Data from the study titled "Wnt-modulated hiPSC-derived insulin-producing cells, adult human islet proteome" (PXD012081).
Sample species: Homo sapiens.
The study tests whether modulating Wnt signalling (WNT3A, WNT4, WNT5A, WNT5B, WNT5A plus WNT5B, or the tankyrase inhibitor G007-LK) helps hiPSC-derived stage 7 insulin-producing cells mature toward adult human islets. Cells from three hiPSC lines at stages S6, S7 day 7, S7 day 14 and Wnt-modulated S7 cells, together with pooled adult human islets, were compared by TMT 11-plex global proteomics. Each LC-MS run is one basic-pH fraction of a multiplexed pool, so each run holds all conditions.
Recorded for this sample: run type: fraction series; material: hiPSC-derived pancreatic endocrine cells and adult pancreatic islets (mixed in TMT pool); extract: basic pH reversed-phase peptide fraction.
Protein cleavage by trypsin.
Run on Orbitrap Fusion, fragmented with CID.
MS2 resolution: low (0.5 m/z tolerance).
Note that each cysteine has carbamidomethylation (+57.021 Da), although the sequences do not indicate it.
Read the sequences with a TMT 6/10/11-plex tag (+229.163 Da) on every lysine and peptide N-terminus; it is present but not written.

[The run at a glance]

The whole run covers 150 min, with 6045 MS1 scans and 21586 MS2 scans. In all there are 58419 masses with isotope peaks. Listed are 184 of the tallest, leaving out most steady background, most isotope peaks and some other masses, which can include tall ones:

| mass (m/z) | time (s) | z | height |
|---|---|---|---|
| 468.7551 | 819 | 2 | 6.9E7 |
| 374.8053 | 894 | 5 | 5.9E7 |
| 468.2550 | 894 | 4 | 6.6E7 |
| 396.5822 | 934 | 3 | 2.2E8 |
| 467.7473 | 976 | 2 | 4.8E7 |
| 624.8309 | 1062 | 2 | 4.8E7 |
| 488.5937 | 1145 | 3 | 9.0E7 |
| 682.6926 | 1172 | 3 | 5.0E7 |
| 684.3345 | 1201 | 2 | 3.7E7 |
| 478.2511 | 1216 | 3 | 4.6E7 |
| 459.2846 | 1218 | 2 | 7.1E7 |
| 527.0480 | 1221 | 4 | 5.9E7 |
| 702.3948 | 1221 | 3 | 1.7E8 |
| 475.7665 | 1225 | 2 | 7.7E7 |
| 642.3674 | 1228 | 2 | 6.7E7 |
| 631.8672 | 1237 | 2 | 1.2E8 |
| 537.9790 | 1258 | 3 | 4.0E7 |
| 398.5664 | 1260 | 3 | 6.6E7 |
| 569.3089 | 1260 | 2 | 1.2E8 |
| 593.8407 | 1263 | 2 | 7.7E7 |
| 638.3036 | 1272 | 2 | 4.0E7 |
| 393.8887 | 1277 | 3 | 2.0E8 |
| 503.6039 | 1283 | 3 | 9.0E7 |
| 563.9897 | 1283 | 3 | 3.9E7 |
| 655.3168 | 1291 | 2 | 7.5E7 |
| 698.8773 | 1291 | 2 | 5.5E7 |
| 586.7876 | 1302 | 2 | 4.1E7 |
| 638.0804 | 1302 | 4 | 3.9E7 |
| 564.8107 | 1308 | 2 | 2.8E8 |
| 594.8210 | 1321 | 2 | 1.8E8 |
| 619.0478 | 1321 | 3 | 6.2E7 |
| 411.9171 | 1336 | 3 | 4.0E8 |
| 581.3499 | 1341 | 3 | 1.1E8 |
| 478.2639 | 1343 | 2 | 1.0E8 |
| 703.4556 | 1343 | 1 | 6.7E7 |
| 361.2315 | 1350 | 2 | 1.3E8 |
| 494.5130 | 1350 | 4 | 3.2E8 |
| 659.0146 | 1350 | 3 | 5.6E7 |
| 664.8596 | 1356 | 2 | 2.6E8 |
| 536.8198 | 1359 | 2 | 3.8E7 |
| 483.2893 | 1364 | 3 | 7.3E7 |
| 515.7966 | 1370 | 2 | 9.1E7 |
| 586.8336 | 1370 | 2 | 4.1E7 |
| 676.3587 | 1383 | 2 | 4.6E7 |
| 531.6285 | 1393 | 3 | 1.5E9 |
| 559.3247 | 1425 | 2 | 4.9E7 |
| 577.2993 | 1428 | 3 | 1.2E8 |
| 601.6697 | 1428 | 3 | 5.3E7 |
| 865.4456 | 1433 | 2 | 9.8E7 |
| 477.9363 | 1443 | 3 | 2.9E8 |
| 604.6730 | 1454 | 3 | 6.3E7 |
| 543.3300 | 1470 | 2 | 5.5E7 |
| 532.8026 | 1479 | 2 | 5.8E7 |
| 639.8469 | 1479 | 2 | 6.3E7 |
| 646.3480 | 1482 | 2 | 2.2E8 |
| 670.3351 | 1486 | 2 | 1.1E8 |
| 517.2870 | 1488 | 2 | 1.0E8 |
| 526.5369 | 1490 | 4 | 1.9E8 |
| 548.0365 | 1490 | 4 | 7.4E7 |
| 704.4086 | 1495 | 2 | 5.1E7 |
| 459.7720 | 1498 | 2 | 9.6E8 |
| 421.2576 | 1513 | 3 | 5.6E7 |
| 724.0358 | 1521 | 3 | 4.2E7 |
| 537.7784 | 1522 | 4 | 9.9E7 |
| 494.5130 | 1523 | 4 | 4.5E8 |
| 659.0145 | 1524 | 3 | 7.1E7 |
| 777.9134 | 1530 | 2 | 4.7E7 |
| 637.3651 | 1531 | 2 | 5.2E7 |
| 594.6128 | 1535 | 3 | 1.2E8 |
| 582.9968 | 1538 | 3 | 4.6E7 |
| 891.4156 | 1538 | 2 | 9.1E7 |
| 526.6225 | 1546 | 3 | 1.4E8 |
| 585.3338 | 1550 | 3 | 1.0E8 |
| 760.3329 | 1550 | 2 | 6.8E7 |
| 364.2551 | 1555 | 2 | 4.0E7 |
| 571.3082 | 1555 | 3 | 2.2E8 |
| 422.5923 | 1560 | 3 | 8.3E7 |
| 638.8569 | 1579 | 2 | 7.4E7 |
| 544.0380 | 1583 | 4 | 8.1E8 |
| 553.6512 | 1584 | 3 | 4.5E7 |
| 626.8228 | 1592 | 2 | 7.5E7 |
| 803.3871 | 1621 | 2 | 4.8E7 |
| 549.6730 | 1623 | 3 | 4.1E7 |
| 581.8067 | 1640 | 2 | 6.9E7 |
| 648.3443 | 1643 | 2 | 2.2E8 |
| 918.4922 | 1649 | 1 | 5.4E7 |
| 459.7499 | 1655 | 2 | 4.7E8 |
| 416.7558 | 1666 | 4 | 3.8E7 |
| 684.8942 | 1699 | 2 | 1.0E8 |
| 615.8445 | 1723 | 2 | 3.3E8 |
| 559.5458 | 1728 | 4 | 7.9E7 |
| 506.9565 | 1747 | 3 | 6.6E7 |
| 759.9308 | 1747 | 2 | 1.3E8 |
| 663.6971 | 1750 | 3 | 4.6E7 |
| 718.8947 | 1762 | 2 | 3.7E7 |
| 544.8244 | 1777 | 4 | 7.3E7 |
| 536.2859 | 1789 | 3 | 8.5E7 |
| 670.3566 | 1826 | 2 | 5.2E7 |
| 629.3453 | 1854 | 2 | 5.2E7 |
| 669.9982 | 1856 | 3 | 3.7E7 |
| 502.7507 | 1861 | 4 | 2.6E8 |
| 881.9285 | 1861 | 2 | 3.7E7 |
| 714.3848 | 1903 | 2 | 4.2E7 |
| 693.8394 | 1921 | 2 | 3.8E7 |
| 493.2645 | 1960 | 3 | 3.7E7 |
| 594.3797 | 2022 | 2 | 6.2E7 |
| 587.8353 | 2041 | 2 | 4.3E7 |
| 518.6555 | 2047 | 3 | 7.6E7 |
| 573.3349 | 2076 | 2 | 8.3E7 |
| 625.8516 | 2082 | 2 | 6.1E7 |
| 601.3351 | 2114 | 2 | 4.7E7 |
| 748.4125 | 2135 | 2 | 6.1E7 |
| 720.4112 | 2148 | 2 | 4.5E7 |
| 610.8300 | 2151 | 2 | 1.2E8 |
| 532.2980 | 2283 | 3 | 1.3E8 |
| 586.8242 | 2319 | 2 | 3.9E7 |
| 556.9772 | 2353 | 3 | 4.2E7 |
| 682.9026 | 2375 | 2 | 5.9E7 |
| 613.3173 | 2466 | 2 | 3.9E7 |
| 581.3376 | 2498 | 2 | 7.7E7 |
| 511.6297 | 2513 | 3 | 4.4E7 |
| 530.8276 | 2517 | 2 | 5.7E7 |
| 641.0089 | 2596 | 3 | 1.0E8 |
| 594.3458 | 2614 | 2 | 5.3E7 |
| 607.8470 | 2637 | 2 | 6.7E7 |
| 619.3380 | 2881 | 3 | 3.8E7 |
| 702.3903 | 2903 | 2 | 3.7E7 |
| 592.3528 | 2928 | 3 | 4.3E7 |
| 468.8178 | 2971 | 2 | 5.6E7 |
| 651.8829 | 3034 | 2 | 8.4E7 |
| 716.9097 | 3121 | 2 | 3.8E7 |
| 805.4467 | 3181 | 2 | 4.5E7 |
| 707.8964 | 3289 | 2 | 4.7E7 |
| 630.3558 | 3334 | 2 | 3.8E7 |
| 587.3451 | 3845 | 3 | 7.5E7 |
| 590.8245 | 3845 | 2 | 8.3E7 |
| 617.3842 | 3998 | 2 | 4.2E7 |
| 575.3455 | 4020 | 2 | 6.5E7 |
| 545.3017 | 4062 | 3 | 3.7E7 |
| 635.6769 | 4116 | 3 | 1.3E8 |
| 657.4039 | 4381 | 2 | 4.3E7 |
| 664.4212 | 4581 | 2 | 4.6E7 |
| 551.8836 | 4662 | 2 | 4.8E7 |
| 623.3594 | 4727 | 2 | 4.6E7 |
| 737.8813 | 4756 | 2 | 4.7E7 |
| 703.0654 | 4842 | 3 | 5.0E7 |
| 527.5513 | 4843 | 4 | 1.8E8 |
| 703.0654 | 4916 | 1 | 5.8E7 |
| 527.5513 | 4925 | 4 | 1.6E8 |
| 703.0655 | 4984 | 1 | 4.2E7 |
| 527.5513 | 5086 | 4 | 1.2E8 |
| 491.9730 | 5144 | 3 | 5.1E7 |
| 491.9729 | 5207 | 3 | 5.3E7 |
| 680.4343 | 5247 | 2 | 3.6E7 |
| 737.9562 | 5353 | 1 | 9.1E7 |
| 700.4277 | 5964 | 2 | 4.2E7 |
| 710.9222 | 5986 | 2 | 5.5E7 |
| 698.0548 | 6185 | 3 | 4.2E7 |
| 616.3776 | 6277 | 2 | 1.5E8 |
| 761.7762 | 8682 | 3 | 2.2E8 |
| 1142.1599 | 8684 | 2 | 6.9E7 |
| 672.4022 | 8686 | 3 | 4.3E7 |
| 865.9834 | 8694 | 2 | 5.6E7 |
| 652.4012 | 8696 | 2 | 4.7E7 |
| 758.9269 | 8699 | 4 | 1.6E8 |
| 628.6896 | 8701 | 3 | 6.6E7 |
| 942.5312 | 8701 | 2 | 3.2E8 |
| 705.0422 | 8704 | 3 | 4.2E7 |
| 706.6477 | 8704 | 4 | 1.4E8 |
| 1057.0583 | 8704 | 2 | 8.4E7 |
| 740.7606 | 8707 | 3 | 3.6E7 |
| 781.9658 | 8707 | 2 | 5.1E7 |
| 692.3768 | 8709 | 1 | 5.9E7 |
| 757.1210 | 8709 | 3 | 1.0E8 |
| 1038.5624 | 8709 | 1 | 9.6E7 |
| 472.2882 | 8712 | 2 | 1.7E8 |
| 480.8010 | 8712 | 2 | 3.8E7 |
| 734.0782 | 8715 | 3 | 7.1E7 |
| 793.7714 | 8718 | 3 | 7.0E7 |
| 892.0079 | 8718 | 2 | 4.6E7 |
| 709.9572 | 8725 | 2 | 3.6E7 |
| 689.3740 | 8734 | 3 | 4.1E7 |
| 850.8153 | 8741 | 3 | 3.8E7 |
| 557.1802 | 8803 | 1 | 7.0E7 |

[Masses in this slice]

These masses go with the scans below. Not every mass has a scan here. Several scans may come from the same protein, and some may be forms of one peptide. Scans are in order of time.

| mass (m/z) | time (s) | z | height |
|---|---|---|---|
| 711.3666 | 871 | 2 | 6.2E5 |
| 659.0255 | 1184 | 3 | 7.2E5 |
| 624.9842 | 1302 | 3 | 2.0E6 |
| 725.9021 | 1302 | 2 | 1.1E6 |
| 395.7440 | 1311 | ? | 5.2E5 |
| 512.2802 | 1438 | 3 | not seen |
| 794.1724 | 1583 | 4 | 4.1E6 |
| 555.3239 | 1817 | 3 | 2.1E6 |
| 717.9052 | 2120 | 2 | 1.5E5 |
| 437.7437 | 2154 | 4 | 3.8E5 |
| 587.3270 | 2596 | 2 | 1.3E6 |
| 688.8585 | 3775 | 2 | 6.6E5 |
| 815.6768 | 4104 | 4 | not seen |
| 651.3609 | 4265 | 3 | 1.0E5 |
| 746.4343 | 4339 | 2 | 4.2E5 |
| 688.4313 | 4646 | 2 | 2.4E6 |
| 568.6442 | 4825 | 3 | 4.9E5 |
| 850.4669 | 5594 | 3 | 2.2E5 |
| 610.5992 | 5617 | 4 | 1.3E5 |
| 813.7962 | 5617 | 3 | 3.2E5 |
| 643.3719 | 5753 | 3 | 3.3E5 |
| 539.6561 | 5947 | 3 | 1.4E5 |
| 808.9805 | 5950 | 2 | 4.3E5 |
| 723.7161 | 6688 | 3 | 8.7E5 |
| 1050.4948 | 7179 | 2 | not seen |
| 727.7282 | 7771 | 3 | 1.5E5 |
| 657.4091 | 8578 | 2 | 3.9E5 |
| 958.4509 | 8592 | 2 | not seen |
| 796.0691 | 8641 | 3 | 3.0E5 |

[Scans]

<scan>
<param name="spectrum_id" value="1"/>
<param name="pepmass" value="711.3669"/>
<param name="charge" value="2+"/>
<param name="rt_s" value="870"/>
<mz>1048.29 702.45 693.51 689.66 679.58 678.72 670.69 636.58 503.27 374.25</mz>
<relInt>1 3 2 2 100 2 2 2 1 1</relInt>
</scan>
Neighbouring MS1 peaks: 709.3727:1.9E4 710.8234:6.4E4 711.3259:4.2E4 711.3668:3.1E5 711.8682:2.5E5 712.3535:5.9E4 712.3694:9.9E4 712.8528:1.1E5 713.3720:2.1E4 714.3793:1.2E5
Identified fragments:
- y3, 374.25
- y4, 503.27
- precursor-H2O++, 702.45
Matches: {"ALTQM(ox)EEAQR": 0.60}

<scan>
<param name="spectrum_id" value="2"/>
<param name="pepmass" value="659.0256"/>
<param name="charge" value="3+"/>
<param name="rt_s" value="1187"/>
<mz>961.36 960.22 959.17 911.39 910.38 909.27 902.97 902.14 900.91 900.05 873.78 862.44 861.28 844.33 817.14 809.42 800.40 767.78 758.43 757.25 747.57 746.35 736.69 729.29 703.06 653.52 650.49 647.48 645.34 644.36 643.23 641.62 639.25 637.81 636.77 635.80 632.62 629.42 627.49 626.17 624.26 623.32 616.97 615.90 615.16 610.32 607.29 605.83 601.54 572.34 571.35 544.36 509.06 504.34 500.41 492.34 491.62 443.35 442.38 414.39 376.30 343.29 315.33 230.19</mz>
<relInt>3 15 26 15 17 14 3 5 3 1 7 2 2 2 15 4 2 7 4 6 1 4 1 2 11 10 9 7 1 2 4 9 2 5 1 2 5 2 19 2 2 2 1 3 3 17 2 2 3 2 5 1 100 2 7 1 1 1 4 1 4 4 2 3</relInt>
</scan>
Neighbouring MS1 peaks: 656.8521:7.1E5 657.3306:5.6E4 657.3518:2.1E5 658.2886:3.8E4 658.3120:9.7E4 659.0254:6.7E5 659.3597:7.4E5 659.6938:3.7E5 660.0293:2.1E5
Identified fragments:
- y1, 376.30
- y2, 504.34
- y4, 746.35
- y6++, 509.06
- y10++, 703.06
- y12++, 817.14
- b1, 343.29
- b2, 442.38
- b3, 571.35
- b5, 757.25
- b7, 959.17
- b12++, 800.40
- b4-H2O or y8++, 610.32
- b2 isotope, 443.35
- b3 isotope, 572.34
- b7 isotope, 960.22
Matches: {"LVEGESDNRNQQK": 0.99}

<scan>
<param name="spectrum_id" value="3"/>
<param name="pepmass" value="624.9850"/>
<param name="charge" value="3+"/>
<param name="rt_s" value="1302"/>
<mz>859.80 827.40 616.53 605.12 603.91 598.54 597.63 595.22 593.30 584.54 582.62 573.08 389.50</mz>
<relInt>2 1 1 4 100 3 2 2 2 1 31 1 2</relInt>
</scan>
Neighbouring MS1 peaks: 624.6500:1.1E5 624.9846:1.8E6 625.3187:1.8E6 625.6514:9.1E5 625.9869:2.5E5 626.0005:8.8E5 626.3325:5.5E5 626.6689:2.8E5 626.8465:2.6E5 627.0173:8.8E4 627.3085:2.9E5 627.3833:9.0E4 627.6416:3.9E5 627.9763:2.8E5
Identified fragments: none
Matches: {"SM(ox)ENIM(ox)EMNKR": 0.40, "SM(ox)ENIMEM(ox)NKR": 0.15}
These differ only in where the modification sits.

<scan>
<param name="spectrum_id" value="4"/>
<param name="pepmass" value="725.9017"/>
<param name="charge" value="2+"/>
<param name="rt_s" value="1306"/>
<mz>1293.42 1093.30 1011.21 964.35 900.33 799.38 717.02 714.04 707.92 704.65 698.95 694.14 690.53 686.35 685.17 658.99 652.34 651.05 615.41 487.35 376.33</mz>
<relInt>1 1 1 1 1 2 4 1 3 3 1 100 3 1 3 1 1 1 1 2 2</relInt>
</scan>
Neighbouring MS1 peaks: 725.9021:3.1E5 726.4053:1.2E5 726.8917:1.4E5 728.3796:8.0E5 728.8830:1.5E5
Identified fragments:
- y1, 376.33
- y3, 652.34
- precursor-H2O++, 717.02
Matches: {"QEQALM(ox)EK": 0.90}

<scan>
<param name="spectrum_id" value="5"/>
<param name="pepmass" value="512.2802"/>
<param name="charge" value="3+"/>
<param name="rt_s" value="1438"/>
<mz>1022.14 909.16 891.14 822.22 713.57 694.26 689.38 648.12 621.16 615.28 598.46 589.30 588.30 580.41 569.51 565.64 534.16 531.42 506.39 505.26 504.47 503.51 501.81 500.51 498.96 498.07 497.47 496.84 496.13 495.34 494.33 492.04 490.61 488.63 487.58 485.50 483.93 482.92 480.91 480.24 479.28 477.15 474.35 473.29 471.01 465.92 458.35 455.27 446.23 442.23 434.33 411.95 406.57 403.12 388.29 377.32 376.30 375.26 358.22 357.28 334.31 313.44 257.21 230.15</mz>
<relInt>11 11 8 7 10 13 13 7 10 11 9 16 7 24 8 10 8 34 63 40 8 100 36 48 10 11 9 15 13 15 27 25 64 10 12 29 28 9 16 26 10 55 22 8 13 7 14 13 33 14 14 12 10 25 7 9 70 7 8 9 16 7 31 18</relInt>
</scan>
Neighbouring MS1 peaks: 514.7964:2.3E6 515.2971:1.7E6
Identified fragments:
- y1, 376.30
- y2++, 257.21
- y4, 713.57
- y4++, 357.28
- y8++, 589.30
- b2, 474.35
- b4, 694.26
- b5, 822.22
- b5++, 411.95
- b6++, 455.27
- a2, 446.23
- b3 or y7++, 531.42
- precursor-H2O+++, 506.39
- y1 isotope, 377.32
Matches: {"EN(deam)GYQSLHK": 0.90}

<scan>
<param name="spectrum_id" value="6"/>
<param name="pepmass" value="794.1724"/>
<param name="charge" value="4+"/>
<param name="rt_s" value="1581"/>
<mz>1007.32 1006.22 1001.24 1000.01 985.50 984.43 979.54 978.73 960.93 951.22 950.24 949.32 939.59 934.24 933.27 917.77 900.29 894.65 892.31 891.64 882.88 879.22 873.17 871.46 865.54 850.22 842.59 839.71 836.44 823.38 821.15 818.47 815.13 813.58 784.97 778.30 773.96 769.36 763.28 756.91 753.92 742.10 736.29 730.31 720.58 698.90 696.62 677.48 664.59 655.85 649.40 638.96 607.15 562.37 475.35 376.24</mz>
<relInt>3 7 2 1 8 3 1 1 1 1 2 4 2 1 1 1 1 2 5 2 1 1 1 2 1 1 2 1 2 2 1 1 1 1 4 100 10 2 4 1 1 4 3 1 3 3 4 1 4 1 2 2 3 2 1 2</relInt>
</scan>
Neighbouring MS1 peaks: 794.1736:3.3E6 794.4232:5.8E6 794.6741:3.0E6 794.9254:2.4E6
Identified fragments:
- y4, 649.40
- y5, 736.29
- y13++, 949.32
- b7++, 638.96
- b14-H2O+++, 778.30
Matches: {"QAVEM(ox)KN(deam)DKSEEEQSSSSVK": 0.75, "Q(deam)AVEM(ox)KNDKSEEEQSSSSVK": 0.10, "QAVEM(ox)KNDKSEEEQ(deam)SSSSVK": 0.05}
These differ only in where the modification sits.

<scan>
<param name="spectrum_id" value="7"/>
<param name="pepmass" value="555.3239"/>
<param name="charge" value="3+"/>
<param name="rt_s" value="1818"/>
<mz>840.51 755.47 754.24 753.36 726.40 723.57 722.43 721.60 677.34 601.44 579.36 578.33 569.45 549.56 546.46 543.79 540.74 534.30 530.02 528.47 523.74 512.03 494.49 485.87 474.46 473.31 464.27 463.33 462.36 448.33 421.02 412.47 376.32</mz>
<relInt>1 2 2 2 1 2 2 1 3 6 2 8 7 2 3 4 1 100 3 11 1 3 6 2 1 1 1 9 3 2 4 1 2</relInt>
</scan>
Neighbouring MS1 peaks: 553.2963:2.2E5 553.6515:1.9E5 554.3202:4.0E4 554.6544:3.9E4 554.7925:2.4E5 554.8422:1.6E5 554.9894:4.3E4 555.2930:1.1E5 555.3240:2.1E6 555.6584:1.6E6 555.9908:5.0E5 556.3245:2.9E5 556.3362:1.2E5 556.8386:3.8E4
Identified fragments:
- y1, 376.32
- y2, 463.33
- y3, 578.33
- y4, 677.34
- b6++, 421.02
- b7++, 494.49
- b8++, 543.79
- b9++, 601.44
- a3, 528.47
- precursor-H2O+++, 549.56
- y2 isotope, 464.27
- y3 isotope, 579.36
Matches: {"RGLAVNM(ox)VDSK": 0.99}

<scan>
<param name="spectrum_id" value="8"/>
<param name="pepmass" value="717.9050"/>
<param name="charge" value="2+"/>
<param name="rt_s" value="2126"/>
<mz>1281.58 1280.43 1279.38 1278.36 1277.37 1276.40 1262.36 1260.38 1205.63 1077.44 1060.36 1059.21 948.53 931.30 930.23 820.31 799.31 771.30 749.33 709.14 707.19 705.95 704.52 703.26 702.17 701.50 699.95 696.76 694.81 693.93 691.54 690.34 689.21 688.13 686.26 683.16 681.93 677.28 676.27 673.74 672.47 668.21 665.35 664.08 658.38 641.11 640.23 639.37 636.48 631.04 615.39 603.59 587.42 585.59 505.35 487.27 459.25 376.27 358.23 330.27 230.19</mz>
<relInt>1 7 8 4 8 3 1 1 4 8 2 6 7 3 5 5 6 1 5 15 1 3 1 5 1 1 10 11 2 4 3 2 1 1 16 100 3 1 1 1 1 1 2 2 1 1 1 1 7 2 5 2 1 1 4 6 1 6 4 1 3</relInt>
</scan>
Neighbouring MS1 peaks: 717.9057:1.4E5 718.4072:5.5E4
Identified fragments:
- y1, 376.27
- y2, 505.35
- y3, 636.48
- y4, 749.33
- y5, 820.31
- y6, 948.53
- y7, 1077.44
- b3, 615.39
- b4, 686.26
- b5, 799.31
- precursor-H2O++, 709.14
Matches: {"QEQALMEK": 0.99}

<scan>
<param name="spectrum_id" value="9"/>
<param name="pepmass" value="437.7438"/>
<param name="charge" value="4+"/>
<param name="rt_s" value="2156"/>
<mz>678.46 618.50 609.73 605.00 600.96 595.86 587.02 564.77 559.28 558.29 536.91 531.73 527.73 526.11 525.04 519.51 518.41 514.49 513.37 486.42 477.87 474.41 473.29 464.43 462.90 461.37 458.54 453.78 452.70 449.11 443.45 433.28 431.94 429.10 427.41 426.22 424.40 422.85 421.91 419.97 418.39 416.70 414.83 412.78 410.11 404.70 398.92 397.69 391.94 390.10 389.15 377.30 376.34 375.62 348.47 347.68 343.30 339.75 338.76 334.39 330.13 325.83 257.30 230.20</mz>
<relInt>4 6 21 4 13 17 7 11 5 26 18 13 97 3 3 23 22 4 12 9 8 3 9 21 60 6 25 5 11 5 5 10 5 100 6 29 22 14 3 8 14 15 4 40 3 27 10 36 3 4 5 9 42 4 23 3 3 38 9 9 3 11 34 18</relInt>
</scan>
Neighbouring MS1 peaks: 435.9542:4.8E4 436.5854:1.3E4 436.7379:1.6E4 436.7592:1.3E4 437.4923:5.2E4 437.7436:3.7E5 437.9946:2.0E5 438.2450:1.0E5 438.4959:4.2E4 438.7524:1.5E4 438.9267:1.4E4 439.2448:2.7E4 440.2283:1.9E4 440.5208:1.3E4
Identified fragments:
- y1, 376.34
- y2, 513.37
- y2++, 257.30
- y5++, 462.90
- y7++, 595.86
- y7+++, 397.69
- b1, 343.30
- b3, 558.29
- b4++, 348.47
- b5++, 412.78
- b6++, 486.42
- b7++, 536.91
- b8++, 618.50
- b2-H2O, 426.22
- y6++ or b7-H2O++, 527.73
- y1 isotope, 377.30
- b2-H2O isotope, 427.41
- y2 isotope, 514.49
- b3 isotope, 559.28
Matches: {"LTNHEFTYHK": 0.99}

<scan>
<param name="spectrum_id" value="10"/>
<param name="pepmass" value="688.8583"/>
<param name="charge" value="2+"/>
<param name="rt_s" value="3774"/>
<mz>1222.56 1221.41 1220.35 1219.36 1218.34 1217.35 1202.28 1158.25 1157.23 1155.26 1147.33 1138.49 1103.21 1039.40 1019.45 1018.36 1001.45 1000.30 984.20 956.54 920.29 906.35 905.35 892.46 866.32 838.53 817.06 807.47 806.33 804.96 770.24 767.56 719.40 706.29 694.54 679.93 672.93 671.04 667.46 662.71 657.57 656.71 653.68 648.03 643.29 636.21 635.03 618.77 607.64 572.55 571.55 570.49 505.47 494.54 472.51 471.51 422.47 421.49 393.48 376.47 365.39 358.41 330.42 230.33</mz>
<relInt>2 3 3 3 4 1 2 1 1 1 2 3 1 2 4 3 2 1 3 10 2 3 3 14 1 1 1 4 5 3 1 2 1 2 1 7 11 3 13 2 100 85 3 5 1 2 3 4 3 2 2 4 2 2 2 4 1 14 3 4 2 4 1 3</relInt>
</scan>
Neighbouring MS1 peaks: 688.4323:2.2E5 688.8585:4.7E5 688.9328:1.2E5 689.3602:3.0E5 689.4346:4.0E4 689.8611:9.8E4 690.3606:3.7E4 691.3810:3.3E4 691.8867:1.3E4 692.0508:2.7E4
Identified fragments:
- y3, 421.49
- b1, 393.48
- b2, 494.54
- b3, 607.64
- b6, 956.54
- y3 isotope, 422.47
Matches: {"YTISM(ox)DFVR": 0.90}

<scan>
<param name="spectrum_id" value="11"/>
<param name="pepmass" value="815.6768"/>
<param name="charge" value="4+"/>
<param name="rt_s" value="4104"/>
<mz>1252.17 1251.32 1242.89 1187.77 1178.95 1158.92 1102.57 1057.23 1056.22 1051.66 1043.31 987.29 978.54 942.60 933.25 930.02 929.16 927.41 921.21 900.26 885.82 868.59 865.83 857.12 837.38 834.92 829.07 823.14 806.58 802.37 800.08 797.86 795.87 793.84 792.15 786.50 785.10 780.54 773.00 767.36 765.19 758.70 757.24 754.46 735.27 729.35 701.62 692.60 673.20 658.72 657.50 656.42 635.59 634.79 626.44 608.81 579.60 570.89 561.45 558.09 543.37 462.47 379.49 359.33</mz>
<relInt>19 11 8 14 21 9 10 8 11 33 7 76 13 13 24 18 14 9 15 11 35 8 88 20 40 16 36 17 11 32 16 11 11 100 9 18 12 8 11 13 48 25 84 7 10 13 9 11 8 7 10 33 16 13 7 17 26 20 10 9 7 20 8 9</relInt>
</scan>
Identified fragments:
- y4, 462.47
- y5, 561.45
- y8++, 558.09
- y10++, 673.20
- y12++, 765.19
- y13++, 793.84
- y14++, 837.38
- y15++, 865.83
- y17++, 987.29
- y18++, 1051.66
- y19++, 1102.57
- y19+++, 735.27
- b1, 359.33
- b4, 656.42
- b7, 942.60
- b6-NH3, 868.59
- b14-H2O++, 829.07
- y7 or b5, 757.24
- y22++ or b20++, 1252.17
- b4 isotope, 657.50
Matches: {"EPSITQGN(deam)TEDQGSGPSETKPVVSISR": 0.45, "EPSITQGNTEDQGSGPSETKPVVSISR isolated at M+1": 0.20, "EPSITQGNTEDQ(deam)GSGPSETKPVVSISR": 0.20}

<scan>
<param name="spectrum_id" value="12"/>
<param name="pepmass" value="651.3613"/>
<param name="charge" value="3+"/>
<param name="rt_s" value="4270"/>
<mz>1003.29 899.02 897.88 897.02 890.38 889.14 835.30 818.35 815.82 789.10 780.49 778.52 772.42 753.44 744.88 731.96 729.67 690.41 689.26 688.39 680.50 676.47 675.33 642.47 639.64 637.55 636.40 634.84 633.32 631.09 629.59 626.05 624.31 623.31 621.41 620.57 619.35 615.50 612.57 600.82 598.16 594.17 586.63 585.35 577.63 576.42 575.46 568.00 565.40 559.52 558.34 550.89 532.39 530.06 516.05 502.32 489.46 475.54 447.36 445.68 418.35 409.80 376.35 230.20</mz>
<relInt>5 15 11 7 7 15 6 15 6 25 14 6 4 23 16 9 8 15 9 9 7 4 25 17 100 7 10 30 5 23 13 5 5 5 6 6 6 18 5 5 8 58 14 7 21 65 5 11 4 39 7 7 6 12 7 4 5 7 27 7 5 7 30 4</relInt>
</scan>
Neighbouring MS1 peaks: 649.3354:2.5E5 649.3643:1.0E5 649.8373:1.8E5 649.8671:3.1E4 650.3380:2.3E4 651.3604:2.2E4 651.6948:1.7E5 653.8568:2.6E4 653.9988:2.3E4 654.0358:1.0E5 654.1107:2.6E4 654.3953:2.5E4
Identified fragments:
- y1, 376.35
- y2, 447.36
- y3, 576.42
- y4, 675.33
- y6++, 475.54
- y7++, 532.39
- y8++, 568.00
- y10++, 688.39
- b4, 690.41
- b7++, 502.32
- b8++, 559.52
- b9++, 639.64
- b10++, 689.26
- b11++, 753.44
- b12++, 789.10
- y3-H2O, 558.34
- b5 or y5-NH3, 818.35
- y4 isotope, 676.47
Matches: {"ALYIQANNCVEAK": 0.99}

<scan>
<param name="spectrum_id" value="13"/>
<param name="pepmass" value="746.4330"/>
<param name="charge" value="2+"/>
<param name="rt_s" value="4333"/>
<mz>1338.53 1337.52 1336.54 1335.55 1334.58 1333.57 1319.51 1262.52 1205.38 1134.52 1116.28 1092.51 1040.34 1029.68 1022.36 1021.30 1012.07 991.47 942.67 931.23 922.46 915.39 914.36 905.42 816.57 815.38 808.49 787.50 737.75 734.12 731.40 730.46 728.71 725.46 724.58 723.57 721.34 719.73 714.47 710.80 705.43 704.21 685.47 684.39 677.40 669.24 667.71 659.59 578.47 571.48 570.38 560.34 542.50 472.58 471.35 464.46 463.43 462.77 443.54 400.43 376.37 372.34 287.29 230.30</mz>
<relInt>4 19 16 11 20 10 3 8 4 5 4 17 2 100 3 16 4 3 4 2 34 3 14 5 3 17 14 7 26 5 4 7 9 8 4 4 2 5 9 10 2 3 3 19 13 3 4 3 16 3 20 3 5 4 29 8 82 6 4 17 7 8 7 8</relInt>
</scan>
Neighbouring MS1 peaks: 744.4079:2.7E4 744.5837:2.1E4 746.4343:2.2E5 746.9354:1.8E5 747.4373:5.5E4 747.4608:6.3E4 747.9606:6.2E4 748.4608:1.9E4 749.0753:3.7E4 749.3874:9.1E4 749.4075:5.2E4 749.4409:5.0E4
Compared with scan 7, this peptide measures about 172.10 Da lighter. Shared peaks include that scan's y1, y2, y3 and y4.
Identified fragments:
- y1, 376.37
- y2, 463.43
- y3, 578.47
- y4, 677.40
- y5, 808.49
- y6, 922.46
- y7, 1021.30
- y8, 1092.51
- b1, 287.29
- b2, 400.43
- b3, 471.35
- b4, 570.38
- b5, 684.39
- b6, 815.38
- b7, 914.36
- b8, 1029.68
- y3-H2O, 560.34
- y6-NH3, 905.42
- a2, 372.34
- a4, 542.50
- a6, 787.50
- precursor-H2O++, 737.75
- y2 isotope, 464.46
- b4 isotope, 571.48
- b5 isotope, 685.47
- b6 isotope, 816.57
- b7 isotope, 915.39
- y7 isotope, 1022.36
Matches: {"GLAVNMVDSK": 0.99}

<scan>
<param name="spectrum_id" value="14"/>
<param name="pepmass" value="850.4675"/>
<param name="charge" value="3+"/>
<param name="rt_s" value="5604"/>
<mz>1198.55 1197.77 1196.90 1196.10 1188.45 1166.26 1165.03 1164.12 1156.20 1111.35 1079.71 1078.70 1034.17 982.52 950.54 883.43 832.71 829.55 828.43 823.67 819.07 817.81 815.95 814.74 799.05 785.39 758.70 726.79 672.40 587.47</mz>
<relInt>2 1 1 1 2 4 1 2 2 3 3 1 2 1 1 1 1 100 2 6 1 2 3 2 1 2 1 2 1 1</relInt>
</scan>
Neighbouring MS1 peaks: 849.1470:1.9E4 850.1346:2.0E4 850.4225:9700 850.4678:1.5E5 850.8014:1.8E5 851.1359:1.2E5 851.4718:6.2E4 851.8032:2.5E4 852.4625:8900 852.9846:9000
Identified fragments:
- y17++, 1111.35
- b17++, 1188.45
Matches: {"VTQNLPM(ox)KEGCTEVSLLR": 0.90}

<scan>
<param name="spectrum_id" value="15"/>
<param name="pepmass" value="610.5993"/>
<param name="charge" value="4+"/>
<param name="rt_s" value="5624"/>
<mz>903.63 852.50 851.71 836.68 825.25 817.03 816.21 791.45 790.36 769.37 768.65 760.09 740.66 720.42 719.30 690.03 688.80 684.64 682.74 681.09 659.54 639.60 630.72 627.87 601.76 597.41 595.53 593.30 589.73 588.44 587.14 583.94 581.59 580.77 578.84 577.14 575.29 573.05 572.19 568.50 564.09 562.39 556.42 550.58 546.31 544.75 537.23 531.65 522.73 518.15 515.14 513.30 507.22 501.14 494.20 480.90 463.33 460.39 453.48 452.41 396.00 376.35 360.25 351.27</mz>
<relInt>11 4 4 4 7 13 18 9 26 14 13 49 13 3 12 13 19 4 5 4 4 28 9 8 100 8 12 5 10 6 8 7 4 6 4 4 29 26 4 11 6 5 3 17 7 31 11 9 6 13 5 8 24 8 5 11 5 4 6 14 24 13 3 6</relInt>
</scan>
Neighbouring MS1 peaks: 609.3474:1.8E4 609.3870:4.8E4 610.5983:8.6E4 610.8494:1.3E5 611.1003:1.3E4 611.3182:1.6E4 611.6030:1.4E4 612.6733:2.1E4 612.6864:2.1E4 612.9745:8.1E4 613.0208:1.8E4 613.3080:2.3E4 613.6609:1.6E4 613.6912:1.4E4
Identified fragments:
- y1, 376.35
- y2, 463.33
- y8++, 684.64
- y10+++, 518.15
- y11+++, 550.58
- b3-H2O, 513.30
Matches: {"EATPYPALIKDTAM(ox)SK": 0.90}

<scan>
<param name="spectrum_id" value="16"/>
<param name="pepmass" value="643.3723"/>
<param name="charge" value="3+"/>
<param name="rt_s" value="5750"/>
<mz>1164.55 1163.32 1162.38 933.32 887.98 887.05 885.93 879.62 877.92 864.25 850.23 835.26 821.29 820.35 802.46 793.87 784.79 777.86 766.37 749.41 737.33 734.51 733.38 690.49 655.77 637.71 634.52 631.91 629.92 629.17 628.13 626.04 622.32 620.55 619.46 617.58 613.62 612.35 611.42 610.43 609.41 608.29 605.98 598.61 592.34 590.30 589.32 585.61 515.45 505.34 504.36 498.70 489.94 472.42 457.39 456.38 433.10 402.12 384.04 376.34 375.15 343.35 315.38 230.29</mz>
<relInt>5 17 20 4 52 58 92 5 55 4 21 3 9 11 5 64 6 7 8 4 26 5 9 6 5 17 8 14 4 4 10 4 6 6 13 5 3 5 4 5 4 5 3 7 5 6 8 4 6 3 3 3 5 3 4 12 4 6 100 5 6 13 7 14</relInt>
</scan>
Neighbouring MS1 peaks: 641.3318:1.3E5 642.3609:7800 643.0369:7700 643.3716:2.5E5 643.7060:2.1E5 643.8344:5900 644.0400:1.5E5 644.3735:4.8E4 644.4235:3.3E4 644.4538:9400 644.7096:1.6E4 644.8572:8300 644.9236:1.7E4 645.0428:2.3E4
Identified fragments:
- y4, 766.37
- y4++, 384.04
- y10++, 737.33
- y11++, 793.87
- b1, 343.35
- b2, 456.38
- b3, 619.46
- b4, 733.38
- b5, 820.35
- b8, 1162.38
- b11++, 877.92
- y4-NH3, 749.41
- b5-H2O, 802.46
- precursor-H2O+++, 637.71
- b2 isotope, 457.39
- b3 isotope, 620.55
- b8 isotope, 1163.32
Matches: {"ILYNSLNDSFKR": 0.99}

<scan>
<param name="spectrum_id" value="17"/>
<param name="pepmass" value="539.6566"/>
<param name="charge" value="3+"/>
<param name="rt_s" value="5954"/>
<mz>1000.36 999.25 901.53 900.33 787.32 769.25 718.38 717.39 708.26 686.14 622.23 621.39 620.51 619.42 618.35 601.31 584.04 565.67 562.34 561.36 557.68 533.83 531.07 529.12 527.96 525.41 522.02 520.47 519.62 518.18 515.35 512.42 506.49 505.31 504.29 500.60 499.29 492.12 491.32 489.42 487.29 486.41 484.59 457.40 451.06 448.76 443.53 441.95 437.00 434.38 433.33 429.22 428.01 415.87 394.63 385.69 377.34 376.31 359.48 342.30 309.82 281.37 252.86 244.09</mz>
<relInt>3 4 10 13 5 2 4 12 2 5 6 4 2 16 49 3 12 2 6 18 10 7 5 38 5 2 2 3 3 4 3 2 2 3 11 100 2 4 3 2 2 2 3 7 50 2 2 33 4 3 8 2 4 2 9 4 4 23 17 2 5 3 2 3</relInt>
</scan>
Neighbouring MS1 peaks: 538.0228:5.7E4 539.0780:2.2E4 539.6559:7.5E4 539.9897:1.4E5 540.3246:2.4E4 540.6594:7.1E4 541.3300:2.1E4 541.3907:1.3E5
Identified fragments:
- y1, 376.31
- y2, 504.29
- y3, 561.36
- y4, 618.35
- y5, 717.39
- y5++, 359.48
- b5, 787.32
- b5++, 394.63
- b6, 900.33
- b6++, 451.06
- b7++, 500.60
- b8++, 529.12
- b9++, 557.68
- b10++, 621.39
- y4-NH3, 601.31
- b6-H2O++, 441.95
- y1 isotope, 377.34
- y2 isotope, 505.31
- y3 isotope, 562.34
- y4 isotope, 619.42
- y5 isotope, 718.38
Matches: {"GWVNTLVGGQK": 0.99}

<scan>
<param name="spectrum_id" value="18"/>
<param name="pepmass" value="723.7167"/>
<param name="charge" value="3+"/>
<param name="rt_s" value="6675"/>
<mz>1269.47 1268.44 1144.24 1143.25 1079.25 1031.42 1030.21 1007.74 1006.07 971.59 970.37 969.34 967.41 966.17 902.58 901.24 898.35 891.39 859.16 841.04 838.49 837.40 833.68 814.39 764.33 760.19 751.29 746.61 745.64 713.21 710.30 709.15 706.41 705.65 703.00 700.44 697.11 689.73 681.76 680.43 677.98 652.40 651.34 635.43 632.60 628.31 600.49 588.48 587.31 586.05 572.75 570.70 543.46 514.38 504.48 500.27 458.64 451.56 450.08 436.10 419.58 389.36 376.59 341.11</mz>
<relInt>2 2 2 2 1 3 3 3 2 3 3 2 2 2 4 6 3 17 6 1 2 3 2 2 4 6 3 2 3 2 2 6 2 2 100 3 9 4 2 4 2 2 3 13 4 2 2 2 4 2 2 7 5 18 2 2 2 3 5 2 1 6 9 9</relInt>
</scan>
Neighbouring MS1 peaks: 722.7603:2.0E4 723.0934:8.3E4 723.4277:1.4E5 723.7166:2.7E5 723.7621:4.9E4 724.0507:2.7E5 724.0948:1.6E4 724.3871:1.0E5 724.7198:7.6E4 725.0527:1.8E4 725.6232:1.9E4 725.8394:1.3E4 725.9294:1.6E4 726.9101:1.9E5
Identified fragments:
- y3, 389.36
- y5, 651.34
- y6, 764.33
- y12++, 745.64
- b3, 543.46
- b4, 680.43
- b4++, 341.11
- b5++, 376.59
- b6, 898.35
- b10++, 703.00
- b11++, 760.19
- b13++, 891.39
Matches: {"ALEHAFQLEHIM(ox)DLTR": 0.99}

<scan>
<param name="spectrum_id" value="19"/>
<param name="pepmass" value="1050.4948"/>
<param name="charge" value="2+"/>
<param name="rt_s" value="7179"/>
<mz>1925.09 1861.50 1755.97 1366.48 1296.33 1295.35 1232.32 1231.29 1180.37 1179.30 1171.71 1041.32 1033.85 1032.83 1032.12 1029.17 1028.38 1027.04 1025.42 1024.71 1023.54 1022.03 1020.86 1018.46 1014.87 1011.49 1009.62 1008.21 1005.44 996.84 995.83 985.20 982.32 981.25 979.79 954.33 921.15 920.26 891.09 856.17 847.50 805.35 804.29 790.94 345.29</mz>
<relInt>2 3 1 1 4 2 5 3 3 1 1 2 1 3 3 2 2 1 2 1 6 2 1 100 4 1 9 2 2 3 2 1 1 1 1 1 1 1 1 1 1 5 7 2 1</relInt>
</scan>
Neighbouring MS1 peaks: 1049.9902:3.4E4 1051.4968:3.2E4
Identified fragments:
- y7, 804.29
- b8, 1180.37
- b9, 1295.35
- a7, 1005.44
Matches: {"DM(ox)NQGELFDCALLGDR isolated at M+1": 0.65}

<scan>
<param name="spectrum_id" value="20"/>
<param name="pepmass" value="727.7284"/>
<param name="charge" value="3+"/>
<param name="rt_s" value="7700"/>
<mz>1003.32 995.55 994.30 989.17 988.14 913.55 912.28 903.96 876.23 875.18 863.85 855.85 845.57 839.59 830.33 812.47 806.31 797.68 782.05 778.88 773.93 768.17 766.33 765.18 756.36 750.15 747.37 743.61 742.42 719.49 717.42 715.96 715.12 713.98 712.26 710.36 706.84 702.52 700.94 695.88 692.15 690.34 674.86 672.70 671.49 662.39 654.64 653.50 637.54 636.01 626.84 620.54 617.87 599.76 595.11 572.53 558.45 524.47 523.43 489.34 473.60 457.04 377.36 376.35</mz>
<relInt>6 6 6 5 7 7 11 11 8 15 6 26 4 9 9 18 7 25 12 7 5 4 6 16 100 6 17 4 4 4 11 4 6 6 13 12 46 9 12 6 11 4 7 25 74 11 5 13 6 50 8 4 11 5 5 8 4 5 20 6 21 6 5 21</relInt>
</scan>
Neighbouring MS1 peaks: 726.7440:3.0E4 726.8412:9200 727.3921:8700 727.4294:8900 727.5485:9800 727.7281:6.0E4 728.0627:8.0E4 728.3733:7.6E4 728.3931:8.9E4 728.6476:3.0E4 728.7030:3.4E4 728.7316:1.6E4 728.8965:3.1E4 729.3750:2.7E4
Identified fragments:
- y1, 376.35
- y2, 523.43
- y4, 765.18
- y5, 912.28
- y10++, 756.36
- y11++, 812.47
- y12++, 855.85
- b4, 558.45
- b5, 671.49
- b13++, 830.33
- y1 isotope, 377.36
- y2 isotope, 524.47
- y4 isotope, 766.33
Matches: {"AVASLPPEQM(ox)FELM(ox)K": 0.99}

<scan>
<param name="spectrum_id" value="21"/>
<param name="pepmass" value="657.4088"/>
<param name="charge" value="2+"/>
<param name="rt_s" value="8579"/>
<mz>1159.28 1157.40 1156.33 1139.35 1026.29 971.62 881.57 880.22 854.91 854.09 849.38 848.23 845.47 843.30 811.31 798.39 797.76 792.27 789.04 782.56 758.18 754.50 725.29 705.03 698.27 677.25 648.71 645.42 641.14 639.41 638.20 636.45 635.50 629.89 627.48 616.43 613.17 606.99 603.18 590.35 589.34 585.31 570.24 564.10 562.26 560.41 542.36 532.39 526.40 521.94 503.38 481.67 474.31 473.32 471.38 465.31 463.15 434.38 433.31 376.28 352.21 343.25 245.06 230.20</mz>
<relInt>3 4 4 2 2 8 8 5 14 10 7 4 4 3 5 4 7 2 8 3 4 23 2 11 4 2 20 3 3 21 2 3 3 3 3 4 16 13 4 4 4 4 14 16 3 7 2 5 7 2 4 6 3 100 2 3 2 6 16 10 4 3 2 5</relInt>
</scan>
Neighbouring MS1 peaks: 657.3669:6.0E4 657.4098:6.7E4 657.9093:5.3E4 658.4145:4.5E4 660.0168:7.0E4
Identified fragments:
- y4, 503.38
- y5, 616.43
- y8, 971.62
- b1, 343.25
- b2, 471.38
- b3, 585.31
- b6-NH3, 881.57
- precursor-H2O++, 648.71
Matches: {"LQNILSQLR": 0.90}

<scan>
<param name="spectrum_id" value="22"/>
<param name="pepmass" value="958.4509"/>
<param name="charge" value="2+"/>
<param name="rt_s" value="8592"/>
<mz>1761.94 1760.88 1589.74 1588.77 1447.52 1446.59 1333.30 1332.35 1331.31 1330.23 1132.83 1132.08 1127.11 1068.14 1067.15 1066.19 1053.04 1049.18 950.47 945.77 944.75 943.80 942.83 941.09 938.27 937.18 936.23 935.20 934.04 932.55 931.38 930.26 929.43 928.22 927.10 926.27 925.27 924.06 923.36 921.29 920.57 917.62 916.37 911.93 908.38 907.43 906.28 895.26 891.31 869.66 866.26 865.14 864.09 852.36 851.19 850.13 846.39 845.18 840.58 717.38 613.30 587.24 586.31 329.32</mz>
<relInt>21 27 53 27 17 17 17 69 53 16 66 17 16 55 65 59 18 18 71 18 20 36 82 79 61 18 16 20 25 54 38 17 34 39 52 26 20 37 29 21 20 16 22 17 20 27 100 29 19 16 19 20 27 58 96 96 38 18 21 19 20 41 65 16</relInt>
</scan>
Identified fragments:
- y7, 850.13
- y11, 1330.23
- b4, 586.31
- b5, 717.38
- b6, 864.09
- b8, 1066.19
Matches: {"VAADMFSDGNFNWGR": 0.90}

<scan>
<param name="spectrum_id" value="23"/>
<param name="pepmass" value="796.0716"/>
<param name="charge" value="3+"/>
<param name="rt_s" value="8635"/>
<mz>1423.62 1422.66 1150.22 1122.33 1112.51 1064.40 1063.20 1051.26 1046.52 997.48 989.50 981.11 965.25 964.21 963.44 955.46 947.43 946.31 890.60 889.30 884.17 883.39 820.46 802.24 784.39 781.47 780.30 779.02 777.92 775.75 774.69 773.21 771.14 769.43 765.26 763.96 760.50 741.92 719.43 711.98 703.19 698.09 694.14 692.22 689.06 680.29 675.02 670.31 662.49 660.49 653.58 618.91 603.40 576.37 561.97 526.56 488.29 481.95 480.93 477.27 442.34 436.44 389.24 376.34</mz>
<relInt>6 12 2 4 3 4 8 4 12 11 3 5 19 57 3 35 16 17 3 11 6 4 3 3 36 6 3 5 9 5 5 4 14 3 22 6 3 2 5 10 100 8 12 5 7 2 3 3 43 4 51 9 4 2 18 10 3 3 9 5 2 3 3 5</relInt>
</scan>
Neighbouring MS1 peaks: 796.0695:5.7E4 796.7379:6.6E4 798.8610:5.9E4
Identified fragments: none
Matches: no peptide assigned

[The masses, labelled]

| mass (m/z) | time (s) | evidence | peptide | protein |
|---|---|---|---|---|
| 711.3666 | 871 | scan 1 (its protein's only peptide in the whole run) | ALTQM(ox)EEAQR (uncertain) | ZWINT, if the peptide is right (rests on one peptide) |
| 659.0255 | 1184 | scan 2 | LVEGESDNRNQQK | MTA2 |
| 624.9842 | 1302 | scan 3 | SM(ox)ENIM(ox)EMNKR (only a guess) | DLG1, if the peptide is right |
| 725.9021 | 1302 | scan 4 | QEQALM(ox)EK | FMNL2 |
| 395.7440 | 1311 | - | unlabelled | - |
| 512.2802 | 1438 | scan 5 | EN(deam)GYQSLHK | CHD2 |
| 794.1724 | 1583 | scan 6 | QAVEM(ox)KN(deam)DKSEEEQSSSSVK (site uncertain) | HNRNPC (or a close relative) |
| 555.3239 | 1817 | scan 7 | RGLAVNM(ox)VDSK | DDX19B (or a close relative) |
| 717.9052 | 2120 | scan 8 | QEQALMEK | FMNL2 |
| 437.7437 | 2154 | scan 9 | LTNHEFTYHK | RASA3 |
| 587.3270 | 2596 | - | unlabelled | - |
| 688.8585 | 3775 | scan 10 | YTISM(ox)DFVR | COG2 |
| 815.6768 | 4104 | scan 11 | EPSITQGN(deam)TEDQGSGPSETKPVVSISR (only a guess) | COG2, if the peptide is right |
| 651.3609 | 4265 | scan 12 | ALYIQANNCVEAK | RASA3 |
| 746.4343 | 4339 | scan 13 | GLAVNMVDSK | DDX19B (or a close relative) |
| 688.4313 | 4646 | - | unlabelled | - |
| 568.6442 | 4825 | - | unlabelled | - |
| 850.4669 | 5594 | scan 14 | VTQNLPM(ox)KEGCTEVSLLR | HNRNPUL2 |
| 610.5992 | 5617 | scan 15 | EATPYPALIKDTAM(ox)SK | IDE |
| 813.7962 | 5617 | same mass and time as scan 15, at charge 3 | EATPYPALIKDTAM(ox)SK | IDE |
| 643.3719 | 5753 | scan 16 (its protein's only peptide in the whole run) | ILYNSLNDSFKR | SRBD1 (rests on one peptide) |
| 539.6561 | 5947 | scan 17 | GWVNTLVGGQK | IDE |
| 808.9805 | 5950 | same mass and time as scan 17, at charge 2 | GWVNTLVGGQK | IDE |
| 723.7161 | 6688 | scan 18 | ALEHAFQLEHIM(ox)DLTR | DYNC1H1 |
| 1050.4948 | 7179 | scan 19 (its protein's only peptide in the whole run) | DM(ox)NQGELFDCALLGDR isolated at M+1 (uncertain) | VCPIP1, if the peptide is right (rests on one peptide) |
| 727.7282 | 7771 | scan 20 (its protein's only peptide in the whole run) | AVASLPPEQM(ox)FELM(ox)K | CSTF2 (or a close relative) (rests on one peptide) |
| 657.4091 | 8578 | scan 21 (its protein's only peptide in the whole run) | LQNILSQLR | CHD1L (rests on one peptide) |
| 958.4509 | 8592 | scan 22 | VAADMFSDGNFNWGR | BAX |
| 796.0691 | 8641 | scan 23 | unlabelled | - |

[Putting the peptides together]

- Scans 7 and 13: 2 peptides of ATP-dependent RNA helicase DDX19B (DDX19B, Q9UMR2). These scans cover residues 436-446 of its 479 residues. Each could also come from a close relative.
- Scans 9 and 12: 2 peptides of Ras GTPase-activating protein 3 (RASA3, Q14644). These scans cover residues 605-614 and 654-666 of its 834 residues.
- Scans 15 and 17: 2 peptides of Insulin-degrading enzyme (IDE, P14735). These scans cover residues 354-364 and 543-558 of its 1019 residues.